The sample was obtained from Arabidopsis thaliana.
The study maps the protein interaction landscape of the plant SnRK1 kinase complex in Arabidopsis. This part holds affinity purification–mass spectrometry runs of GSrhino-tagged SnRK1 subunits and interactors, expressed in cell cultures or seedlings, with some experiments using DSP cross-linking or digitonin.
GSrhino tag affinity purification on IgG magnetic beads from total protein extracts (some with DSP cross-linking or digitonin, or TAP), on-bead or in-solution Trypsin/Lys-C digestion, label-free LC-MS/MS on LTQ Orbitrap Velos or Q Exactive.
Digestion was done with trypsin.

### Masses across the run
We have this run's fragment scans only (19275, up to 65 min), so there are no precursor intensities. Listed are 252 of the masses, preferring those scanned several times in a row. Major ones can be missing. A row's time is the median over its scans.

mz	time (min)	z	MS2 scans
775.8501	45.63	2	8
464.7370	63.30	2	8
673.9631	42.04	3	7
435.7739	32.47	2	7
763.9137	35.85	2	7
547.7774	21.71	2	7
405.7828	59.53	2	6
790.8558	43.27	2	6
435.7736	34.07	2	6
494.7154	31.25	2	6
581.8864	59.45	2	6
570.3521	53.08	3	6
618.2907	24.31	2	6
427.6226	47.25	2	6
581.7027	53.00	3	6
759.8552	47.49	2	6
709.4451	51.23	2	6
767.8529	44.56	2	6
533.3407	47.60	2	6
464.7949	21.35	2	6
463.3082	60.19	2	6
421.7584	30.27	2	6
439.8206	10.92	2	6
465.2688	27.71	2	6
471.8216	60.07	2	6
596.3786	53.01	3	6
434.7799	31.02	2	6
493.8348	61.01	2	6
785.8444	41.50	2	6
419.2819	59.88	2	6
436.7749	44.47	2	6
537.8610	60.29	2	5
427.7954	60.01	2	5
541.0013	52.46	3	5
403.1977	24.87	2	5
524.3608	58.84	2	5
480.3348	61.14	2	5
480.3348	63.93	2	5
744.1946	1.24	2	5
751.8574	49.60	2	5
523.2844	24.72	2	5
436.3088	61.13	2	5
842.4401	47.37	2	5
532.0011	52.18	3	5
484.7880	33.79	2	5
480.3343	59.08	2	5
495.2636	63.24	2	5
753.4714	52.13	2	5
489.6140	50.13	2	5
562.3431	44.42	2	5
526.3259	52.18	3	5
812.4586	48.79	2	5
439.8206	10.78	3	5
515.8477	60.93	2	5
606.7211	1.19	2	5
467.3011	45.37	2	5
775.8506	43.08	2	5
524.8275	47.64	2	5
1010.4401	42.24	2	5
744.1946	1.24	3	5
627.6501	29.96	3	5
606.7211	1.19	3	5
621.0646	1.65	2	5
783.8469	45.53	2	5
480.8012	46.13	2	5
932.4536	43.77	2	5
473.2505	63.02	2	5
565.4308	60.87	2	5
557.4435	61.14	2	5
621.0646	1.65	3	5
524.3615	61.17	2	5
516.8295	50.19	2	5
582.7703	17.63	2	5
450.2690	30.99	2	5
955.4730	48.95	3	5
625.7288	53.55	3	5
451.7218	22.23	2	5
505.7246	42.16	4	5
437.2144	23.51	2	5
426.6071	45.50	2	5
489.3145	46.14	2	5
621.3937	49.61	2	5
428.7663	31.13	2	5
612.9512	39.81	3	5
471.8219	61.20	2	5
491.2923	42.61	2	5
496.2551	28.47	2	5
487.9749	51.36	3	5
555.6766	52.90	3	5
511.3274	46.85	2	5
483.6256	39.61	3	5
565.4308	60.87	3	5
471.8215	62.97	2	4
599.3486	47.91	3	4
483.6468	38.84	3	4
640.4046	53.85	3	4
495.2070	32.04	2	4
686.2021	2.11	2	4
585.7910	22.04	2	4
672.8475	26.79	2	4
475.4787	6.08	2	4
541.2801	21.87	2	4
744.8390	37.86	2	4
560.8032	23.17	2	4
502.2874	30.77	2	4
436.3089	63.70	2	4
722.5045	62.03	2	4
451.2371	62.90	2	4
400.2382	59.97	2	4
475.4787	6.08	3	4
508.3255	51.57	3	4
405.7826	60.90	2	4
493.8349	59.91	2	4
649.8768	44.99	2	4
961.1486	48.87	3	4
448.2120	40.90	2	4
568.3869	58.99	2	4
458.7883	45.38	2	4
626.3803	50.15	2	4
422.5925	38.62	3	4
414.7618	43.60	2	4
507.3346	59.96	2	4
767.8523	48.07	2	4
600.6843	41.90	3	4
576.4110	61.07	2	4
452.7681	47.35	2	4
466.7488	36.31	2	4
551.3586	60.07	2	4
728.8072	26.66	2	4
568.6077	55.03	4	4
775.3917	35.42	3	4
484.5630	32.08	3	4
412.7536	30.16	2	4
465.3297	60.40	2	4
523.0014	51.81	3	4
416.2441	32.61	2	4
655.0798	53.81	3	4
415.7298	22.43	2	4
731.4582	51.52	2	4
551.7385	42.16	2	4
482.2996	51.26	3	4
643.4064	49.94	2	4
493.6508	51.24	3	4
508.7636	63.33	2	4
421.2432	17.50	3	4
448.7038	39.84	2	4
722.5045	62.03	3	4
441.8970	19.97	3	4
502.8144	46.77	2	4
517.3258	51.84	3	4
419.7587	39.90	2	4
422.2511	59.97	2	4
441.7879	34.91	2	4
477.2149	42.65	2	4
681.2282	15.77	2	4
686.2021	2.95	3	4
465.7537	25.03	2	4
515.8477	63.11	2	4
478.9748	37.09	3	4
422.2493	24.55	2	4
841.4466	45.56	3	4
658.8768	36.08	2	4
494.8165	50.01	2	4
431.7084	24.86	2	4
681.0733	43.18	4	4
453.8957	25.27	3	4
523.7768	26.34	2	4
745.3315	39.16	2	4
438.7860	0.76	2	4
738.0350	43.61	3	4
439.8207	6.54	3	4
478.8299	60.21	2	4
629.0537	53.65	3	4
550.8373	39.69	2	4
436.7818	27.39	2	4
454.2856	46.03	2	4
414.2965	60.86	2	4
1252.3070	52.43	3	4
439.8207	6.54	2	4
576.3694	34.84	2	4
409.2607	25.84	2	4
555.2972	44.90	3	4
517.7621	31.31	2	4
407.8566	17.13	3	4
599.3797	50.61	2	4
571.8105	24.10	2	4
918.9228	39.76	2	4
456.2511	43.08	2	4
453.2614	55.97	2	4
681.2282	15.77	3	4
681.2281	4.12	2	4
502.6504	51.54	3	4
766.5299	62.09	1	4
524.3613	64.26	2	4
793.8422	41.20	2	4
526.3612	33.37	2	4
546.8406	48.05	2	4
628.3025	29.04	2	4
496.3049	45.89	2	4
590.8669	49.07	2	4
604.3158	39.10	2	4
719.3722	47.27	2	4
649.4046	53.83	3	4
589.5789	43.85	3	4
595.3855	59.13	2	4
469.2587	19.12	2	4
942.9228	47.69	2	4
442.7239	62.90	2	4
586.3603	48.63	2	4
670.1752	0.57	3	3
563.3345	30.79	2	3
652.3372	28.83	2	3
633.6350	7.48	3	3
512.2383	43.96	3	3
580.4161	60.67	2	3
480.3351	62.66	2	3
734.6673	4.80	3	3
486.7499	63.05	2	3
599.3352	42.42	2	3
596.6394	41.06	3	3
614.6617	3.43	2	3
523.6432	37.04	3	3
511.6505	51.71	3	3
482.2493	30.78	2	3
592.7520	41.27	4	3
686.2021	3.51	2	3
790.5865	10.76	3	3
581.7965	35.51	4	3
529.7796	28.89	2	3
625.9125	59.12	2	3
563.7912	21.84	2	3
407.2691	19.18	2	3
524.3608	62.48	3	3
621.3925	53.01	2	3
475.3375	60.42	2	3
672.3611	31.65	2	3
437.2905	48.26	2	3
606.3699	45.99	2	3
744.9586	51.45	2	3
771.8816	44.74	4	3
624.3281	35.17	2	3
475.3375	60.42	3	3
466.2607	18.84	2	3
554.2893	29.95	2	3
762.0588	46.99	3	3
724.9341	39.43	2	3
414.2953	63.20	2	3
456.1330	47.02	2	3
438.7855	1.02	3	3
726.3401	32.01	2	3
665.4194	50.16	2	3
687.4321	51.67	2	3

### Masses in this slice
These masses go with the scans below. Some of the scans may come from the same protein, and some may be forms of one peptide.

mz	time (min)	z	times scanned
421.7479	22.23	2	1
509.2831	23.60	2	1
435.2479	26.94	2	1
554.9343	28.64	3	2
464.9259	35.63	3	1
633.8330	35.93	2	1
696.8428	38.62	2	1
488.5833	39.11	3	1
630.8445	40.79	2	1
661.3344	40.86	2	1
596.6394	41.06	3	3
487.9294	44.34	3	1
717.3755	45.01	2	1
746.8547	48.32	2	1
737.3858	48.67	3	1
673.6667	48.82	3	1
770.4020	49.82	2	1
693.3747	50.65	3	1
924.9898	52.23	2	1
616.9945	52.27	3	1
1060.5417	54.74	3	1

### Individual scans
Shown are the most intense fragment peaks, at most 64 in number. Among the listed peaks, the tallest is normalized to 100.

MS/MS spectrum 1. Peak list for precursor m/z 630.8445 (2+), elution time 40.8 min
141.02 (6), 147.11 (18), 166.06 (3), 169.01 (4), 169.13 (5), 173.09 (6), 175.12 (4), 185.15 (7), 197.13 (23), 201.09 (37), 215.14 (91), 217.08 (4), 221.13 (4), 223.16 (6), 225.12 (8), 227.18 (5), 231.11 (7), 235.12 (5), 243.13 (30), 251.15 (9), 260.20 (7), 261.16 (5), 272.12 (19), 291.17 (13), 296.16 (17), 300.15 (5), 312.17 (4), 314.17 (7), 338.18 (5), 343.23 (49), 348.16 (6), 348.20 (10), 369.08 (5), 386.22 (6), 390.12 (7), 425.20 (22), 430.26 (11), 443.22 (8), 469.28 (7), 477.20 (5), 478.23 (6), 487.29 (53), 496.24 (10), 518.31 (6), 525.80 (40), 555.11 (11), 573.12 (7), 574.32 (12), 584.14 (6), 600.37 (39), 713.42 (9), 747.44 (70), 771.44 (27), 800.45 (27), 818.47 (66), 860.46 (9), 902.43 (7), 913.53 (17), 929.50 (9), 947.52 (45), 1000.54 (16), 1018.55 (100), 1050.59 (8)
Fragment annotation:
mz,ion
147.11,y1
169.13,internal-PV-CO
173.09,internal-AE-CO
197.13,internal-PV
201.09,internal-AE
215.14,a2
225.12,b2-H2O
243.13,b2
272.12,internal-AEA
296.16,b3-H2O
314.17,b3
343.23,y3
348.16,internal-EAF
425.20,b4-H2O
430.26,y4
443.22,b4
469.28,y5-H2O
487.29,y5
496.24,b5-H2O
600.37,y6
747.44,y7
818.47,y8
947.52,y9
1000.54,y10-H2O
1018.55,y10
ID: EIAEAFLGSPVK 0.99

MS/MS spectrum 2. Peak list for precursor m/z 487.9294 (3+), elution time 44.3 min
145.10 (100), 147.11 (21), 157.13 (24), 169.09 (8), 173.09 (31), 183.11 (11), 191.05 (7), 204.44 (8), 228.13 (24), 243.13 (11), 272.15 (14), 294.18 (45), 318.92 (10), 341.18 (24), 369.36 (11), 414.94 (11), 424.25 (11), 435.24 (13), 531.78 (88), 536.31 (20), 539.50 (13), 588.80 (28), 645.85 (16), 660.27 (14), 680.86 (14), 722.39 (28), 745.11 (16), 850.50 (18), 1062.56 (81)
Fragment annotation:
mz,ion
145.10,a2
147.11,y1
173.09,b2
228.13,internal-LN
243.13,internal-LE
294.18,y2
341.18,internal-PDK
531.78,y8²⁺
536.31,y4
588.80,y9²⁺
680.86,y11²⁺
722.39,y5
850.50,y6
1062.56,y8
ID: TALNPDKWLEFK 0.99

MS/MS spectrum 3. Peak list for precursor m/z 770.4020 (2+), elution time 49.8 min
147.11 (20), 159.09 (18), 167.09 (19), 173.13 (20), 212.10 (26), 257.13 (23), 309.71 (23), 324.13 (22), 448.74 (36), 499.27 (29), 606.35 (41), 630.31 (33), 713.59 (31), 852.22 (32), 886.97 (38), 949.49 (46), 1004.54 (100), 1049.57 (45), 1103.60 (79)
Fragment annotation: no assignments
ID: unidentified

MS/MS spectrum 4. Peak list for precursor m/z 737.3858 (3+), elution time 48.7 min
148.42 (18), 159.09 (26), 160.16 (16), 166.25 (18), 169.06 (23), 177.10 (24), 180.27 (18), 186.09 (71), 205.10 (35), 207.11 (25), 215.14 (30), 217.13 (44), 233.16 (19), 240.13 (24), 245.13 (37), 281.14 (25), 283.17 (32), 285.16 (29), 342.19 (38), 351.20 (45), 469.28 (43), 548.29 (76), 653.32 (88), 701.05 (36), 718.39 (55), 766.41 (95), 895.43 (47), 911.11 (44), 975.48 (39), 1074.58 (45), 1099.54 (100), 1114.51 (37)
Fragment annotation:
mz,ion
169.06,b2-NH3
177.10,internal-GF-CO
186.09,b2
205.10,internal-GF
215.14,internal-IT
240.13,y4²⁺
285.16,b3
351.20,y3
469.28,b5
548.29,y5-H2O
653.32,y6
766.41,y7
1099.54,y10
ID: GQVALITGGGSGIGFEISSQFGK 0.90

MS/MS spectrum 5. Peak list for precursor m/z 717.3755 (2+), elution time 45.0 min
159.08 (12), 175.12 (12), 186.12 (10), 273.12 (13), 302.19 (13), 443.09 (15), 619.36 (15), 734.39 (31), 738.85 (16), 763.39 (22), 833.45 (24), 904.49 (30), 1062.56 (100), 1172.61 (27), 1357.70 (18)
Fragment annotation:
mz,ion
159.08,b2
175.12,y1
273.12,b3
619.36,y5
734.39,y6
833.45,y7
904.49,y8
1062.56,y10
ID: SANVSAAVDSMLLR 0.99

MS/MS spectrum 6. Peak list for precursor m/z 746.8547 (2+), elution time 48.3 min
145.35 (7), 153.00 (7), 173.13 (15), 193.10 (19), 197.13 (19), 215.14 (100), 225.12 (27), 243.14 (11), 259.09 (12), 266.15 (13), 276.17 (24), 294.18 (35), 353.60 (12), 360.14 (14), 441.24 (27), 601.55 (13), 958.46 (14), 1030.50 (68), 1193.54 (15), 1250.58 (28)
Fragment annotation:
mz,ion
215.14,a2
225.12,b2-H2O
243.14,b2
259.09,internal-EE
276.17,y2-H2O
294.18,y2
360.14,internal-TEE
441.24,y3
1030.50,y8
1193.54,y9
1250.58,y10
ID: ELGYTEEMVFKF 0.90

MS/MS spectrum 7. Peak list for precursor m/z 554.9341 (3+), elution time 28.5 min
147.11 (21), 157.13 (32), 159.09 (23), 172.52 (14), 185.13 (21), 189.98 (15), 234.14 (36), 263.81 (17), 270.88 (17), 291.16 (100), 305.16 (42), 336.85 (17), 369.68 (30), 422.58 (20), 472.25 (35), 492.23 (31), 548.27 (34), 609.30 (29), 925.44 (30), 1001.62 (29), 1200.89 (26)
Fragment annotation:
mz,ion
147.11,y1
159.09,imm. W
234.14,y2
305.16,b5²⁺
369.68,b6²⁺
472.25,b4
548.27,b10-NH3²⁺
609.30,b5
925.44,y8
ID: RVESHESSSLWMSK 0.90

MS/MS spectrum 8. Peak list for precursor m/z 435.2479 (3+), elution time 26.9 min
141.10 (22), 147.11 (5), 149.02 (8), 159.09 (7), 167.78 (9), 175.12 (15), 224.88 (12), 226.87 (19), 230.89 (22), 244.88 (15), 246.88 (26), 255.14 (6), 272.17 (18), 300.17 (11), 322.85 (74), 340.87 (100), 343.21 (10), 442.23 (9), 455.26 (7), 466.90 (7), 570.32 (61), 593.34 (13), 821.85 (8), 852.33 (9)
Fragment annotation: no assignments
ID: no reliable match

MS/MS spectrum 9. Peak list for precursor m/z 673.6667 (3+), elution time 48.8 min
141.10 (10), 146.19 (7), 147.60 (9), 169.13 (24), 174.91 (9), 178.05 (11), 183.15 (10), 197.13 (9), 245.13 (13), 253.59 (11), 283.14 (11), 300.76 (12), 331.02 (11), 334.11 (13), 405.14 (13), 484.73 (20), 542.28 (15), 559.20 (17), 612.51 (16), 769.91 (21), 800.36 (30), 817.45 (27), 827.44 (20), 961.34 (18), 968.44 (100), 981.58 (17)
Fragment annotation:
mz,ion
283.14,a2
484.73,y8²⁺
542.28,y4
800.36,y6
968.44,y8
ID: YFQIGTVIEPAEEFYGR 0.60 / another sequence or form 0.40

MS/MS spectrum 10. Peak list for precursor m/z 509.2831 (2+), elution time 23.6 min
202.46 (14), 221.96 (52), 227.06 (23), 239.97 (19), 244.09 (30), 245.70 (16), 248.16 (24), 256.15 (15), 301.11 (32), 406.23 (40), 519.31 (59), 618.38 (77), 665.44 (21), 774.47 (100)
Fragment annotation:
mz,ion
227.06,b2-NH3
244.09,b2
248.16,y2
301.11,b3
406.23,y4
519.31,y5
618.38,y6
774.47,y8
ID: DQGVVLGTTK 0.99

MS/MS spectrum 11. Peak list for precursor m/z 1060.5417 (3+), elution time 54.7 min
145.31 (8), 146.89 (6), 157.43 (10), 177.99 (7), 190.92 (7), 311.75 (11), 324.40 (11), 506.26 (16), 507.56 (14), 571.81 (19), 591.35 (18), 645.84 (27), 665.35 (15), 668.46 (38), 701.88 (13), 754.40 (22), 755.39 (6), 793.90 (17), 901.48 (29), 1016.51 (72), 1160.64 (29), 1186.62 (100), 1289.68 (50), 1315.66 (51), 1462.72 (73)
Fragment annotation:
mz,ion
571.81,b11-H2O²⁺
591.35,y5
701.88,b13²⁺
754.40,y6
793.90,b15-H2O²⁺
901.48,y7
1016.51,y8
1160.64,b11
1186.62,y10
1289.68,b12
1315.66,y11
1462.72,y12
ID: RTLSSTAQTTIEIDSLFEGIDFYTTITR 0.90

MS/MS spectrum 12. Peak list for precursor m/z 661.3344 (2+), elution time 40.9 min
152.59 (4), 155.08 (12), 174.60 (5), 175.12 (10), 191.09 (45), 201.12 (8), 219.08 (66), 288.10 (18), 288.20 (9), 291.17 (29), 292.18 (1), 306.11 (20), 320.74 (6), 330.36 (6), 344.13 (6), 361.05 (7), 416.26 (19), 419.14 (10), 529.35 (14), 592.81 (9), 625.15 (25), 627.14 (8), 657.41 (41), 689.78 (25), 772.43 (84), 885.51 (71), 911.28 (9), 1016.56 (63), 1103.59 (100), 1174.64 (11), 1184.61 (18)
Fragment annotation:
mz,ion
155.08,b2-CH4SO
175.12,y1
191.09,a2
219.08,b2
288.10,b3-H2O
288.20,y2
306.11,b3
416.26,y3
419.14,b4-H2O
529.35,y4
657.41,y5
772.43,y6
885.51,y7
1016.56,y8
1103.59,y9
1174.64,y10
ID: M(ox)ASMIDQLQLR 0.99

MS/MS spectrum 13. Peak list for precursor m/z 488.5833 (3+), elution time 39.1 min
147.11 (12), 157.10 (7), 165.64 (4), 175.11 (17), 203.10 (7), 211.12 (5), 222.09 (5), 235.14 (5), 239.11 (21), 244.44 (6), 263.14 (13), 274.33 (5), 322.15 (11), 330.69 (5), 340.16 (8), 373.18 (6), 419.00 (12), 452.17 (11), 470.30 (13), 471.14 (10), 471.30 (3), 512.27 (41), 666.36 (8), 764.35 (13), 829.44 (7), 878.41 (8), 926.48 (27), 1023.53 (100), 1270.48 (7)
Fragment annotation:
mz,ion
147.11,y1
175.11,a2
203.10,b2
211.12,internal-TH-CO
239.11,internal-TH
322.15,internal-TTH-H2O
340.16,internal-TTH
512.27,y8²⁺
666.36,y5
926.48,y7
1023.53,y8
ID: TTTHPPYFQMIK 0.99

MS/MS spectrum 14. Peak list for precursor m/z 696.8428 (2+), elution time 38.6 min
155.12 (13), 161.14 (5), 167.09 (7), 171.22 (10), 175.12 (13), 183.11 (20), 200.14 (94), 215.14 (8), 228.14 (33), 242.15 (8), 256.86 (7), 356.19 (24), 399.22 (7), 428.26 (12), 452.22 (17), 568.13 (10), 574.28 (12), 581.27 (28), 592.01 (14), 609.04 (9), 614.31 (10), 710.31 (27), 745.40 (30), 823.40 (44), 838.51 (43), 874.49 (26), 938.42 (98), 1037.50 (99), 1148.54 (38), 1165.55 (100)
Fragment annotation:
mz,ion
175.12,y1
200.14,a2
228.14,b2
242.15,internal-IQ
356.19,b3
452.22,y3
574.28,y9-H2O²⁺
581.27,y4
710.31,y5
823.40,y6
938.42,y7
1037.50,y8
1148.54,y9-NH3
1165.55,y9
ID: NIQVDLEEYNR 0.99

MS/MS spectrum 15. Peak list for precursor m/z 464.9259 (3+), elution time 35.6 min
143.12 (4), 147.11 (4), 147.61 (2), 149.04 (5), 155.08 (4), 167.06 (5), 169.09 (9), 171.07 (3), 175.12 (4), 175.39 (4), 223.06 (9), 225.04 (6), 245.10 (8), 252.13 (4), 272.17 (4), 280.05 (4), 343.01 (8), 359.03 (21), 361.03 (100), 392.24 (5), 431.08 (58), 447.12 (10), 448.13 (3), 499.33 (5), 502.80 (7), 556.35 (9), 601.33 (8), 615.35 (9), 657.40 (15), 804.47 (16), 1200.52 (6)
Fragment annotation:
mz,ion
147.11,y1
499.33,y4
502.80,y9²⁺
556.35,y5
615.35,y12²⁺
657.40,y6
804.47,y7
ID: YGPATVFTGPVRK 0.99

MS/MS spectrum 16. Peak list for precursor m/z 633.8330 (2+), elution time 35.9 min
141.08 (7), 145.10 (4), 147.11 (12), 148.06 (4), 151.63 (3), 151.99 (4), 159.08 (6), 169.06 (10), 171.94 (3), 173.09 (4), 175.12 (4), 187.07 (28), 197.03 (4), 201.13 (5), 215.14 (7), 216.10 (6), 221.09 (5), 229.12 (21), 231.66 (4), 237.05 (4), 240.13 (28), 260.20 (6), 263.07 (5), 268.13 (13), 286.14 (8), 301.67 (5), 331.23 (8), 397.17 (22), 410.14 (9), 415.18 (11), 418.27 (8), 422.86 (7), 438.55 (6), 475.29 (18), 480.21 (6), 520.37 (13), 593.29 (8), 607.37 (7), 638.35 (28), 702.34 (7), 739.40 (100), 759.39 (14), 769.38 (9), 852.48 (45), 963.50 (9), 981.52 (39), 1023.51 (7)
Fragment annotation:
mz,ion
147.11,y1
159.08,a2
169.06,b2-H2O
187.07,b2
215.14,internal-IT
216.10,internal-GSA
221.09,internal-YG
229.12,internal-VE
260.20,y2
268.13,b3-H2O
286.14,b3
331.23,y3
397.17,b4-H2O
415.18,b4
418.27,y4
475.29,y5
638.35,y6
739.40,y7
852.48,y8
981.52,y9
ID: EGVEITYGSAIK 0.99

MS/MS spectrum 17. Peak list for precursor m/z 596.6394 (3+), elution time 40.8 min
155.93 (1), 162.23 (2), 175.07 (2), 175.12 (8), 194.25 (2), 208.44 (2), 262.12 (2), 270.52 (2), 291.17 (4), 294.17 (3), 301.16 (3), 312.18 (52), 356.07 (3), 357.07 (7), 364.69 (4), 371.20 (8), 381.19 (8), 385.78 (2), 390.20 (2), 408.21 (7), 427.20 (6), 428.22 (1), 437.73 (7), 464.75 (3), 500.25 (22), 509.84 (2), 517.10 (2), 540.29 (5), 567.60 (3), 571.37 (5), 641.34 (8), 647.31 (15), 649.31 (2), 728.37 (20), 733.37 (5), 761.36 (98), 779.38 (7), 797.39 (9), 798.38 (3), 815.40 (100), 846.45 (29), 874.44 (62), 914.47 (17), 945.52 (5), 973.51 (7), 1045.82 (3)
Fragment annotation:
mz,ion
175.07,internal-SS
175.12,y1
262.12,internal-FN
294.17,y2-H2O
312.18,y2
364.69,y6²⁺
371.20,b3
381.19,b6²⁺
408.21,y7²⁺
427.20,y3
437.73,b7²⁺
500.25,b4
540.29,y4
641.34,y5
647.31,b5
728.37,y6
733.37,a6
761.36,b6
797.39,y7-H2O
798.38,y7-NH3
815.40,y7
846.45,a7
874.44,b7
914.47,y8
945.52,a8
973.51,b8
ID: RVDEFNLVSSTIDHR 0.99

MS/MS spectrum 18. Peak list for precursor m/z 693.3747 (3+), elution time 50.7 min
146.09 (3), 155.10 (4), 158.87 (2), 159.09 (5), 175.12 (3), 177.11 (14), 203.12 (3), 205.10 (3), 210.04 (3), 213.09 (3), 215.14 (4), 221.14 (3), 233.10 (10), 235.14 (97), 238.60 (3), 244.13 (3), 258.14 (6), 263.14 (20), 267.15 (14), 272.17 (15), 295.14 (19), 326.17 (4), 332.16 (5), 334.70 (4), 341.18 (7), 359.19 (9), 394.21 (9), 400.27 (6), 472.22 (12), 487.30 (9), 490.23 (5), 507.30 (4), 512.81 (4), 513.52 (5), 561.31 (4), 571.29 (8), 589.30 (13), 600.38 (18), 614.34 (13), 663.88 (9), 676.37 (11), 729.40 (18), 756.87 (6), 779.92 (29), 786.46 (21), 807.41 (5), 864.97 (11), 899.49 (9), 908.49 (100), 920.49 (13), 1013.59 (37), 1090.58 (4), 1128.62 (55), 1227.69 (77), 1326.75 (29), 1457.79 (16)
Fragment annotation:
mz,ion
159.09,imm. W
175.12,y1
205.10,internal-TM-CO
215.14,internal-LT
233.10,internal-TM
235.14,a2
244.13,internal-VSG
258.14,internal-SGL
263.14,b2
272.17,y2
332.16,b3-H2O
359.19,internal-SGLT
400.27,y3
487.30,y4
507.30,y9²⁺
600.38,y5
614.34,y11²⁺
663.88,y12²⁺
729.40,y13²⁺
779.92,y14²⁺
786.46,y6
864.97,y16²⁺
899.49,y17-H2O²⁺
908.49,y17²⁺
1013.59,y9
1128.62,y10
1227.69,y11
1326.75,y12
1457.79,y13
ID: YVSGLTMVVDGGLWLSKPR 0.99

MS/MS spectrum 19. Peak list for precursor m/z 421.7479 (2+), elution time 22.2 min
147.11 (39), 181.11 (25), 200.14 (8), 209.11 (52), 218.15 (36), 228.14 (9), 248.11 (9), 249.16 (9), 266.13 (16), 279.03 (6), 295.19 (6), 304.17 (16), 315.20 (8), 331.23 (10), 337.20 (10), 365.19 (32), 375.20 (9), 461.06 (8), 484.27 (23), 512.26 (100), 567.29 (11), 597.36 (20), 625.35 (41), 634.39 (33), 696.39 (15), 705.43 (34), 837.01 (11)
Fragment annotation:
mz,ion
147.11,y1
181.11,a2
200.14,y2-H2O
209.11,b2
218.15,y2
228.14,internal-AGV
248.11,b3-H2O
266.13,b3
304.17,internal-GVF
331.23,y3
337.20,a4
365.19,b4
375.20,internal-AGVF
484.27,a5
512.26,b5
597.36,a6
625.35,b6
634.39,y6
696.39,b7
705.43,y7
ID: HAGVFIAK 0.99

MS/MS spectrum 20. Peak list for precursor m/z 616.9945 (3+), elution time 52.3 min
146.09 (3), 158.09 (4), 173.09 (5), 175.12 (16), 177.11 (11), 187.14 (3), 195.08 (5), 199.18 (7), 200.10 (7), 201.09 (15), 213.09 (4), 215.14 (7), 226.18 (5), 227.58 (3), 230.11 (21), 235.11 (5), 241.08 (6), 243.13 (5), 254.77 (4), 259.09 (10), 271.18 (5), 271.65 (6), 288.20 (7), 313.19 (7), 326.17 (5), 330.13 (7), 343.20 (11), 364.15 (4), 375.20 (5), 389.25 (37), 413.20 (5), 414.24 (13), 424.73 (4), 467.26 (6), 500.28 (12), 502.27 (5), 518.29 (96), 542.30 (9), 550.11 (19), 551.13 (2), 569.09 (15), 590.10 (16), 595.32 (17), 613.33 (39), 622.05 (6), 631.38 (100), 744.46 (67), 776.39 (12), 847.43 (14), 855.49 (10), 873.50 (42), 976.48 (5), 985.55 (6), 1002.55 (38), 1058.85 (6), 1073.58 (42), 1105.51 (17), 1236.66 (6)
Fragment annotation:
mz,ion
158.09,y1-NH3
173.09,internal-AE-CO
175.12,y1
187.14,internal-TL-CO
200.10,internal-AQ
201.09,internal-AE
213.09,b2-NH3
215.14,internal-TL
230.11,b2
235.11,internal-AY
241.08,internal-EE-H2O
243.13,internal-EL
259.09,internal-EE
271.18,y2-NH3
288.20,y2
313.19,internal-QLA
326.17,b3-NH3
330.13,internal-AEE
343.20,b3
364.15,internal-YAE
389.25,y3
414.24,b4
500.28,y4-H2O
518.29,y4
542.30,b5
595.32,b6-H2O
613.33,b6
631.38,y5
744.46,y6
776.39,b7
847.43,b8
855.49,y7-H2O
873.50,y7
976.48,b9
1002.55,y8
1073.58,y9
1105.51,b10
1236.66,y10
ID: TQLAQAYAEELIETLR 0.99

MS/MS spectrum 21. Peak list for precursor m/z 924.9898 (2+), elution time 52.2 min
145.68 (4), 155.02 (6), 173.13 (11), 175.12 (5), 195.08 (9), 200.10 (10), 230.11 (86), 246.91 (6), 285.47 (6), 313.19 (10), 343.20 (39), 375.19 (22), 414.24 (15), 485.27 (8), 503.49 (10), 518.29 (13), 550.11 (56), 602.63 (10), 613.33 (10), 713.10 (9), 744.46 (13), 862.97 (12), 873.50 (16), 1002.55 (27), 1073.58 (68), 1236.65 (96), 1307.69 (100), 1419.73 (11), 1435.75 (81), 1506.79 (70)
The same neutral mass as scan 20, at another charge and at about the same time. The peaks in common include that scan's b6, y1, y4, y6, y7, y8, y9 and y10.
Fragment annotation:
mz,ion
175.12,y1
200.10,internal-AQ
230.11,b2
313.19,internal-QLA
343.20,b3
414.24,b4
518.29,y4
613.33,b6
744.46,y6
873.50,y7
1002.55,y8
1073.58,y9
1236.65,y10
1307.69,y11
1435.75,y12
1506.79,y13
ID: TQLAQAYAEELIETLR 0.99

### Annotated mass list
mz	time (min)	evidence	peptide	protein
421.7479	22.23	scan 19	HAGVFIAK	FIB1 (or a close relative)
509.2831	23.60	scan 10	DQGVVLGTTK	RPL28C
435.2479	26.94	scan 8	not assigned	-
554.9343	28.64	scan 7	RVESHESSSLWMSK	Fcf2 pre-rRNA processing protein (F4KCY1)
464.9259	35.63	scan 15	YGPATVFTGPVRK	Golgin family A protein (A0A5S9XV91)
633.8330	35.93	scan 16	EGVEITYGSAIK	SDF2
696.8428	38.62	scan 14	NIQVDLEEYNR	Pre-mRNA-splicing factor SYF2 (A0A5S9WYU9)
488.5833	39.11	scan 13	TTTHPPYFQMIK	hypothetical protein (A0A178VX64)
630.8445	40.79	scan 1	EIAEAFLGSPVK	HSP70-4
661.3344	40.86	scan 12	M(ox)ASMIDQLQLR	TIM9
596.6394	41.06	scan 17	RVDEFNLVSSTIDHR	KIN10
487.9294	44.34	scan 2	TALNPDKWLEFK	CBR2
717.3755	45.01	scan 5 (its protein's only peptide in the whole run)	SANVSAAVDSMLLR	F4D11.190 (rests on one peptide)
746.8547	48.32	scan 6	ELGYTEEMVFKF	CBR2
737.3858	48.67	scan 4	GQVALITGGGSGIGFEISSQFGK	2,4-dienoyl-CoA reductase [(3E)-enoyl-CoA-producing] (A0A178V7H2)
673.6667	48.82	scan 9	YFQIGTVIEPAEEFYGR (uncertain)	Fcf2 pre-rRNA processing protein (F4KCY1), if the peptide is right
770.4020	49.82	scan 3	not assigned	-
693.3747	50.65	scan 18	YVSGLTMVVDGGLWLSKPR	2,4-dienoyl-CoA reductase [(3E)-enoyl-CoA-producing] (A0A178V7H2)
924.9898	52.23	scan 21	TQLAQAYAEELIETLR	TIM13
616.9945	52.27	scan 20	TQLAQAYAEELIETLR	TIM13
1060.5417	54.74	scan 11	RTLSSTAQTTIEIDSLFEGIDFYTTITR	HSP70-4

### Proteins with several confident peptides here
- Scans 1 and 11: 2 peptides of Heat shock 70 kDa protein 4 (HSP70-4, Q9LHA8). These scans cover residues 133-144 and 278-305 of its 650 residues.
- Scans 2 and 6: 2 peptides of NADH-cytochrome b5 reductase-like protein (CBR2, P83291). These scans cover residues 71-82 and 317-328 of its 328 residues.
- Scans 4 and 18: 2 peptides of 2,4-dienoyl-CoA reductase [(3E)-enoyl-CoA-producing] (AXX17_At3g12850, A0A178V7H2). These scans cover residues 12-34 and 250-268 of its 298 residues.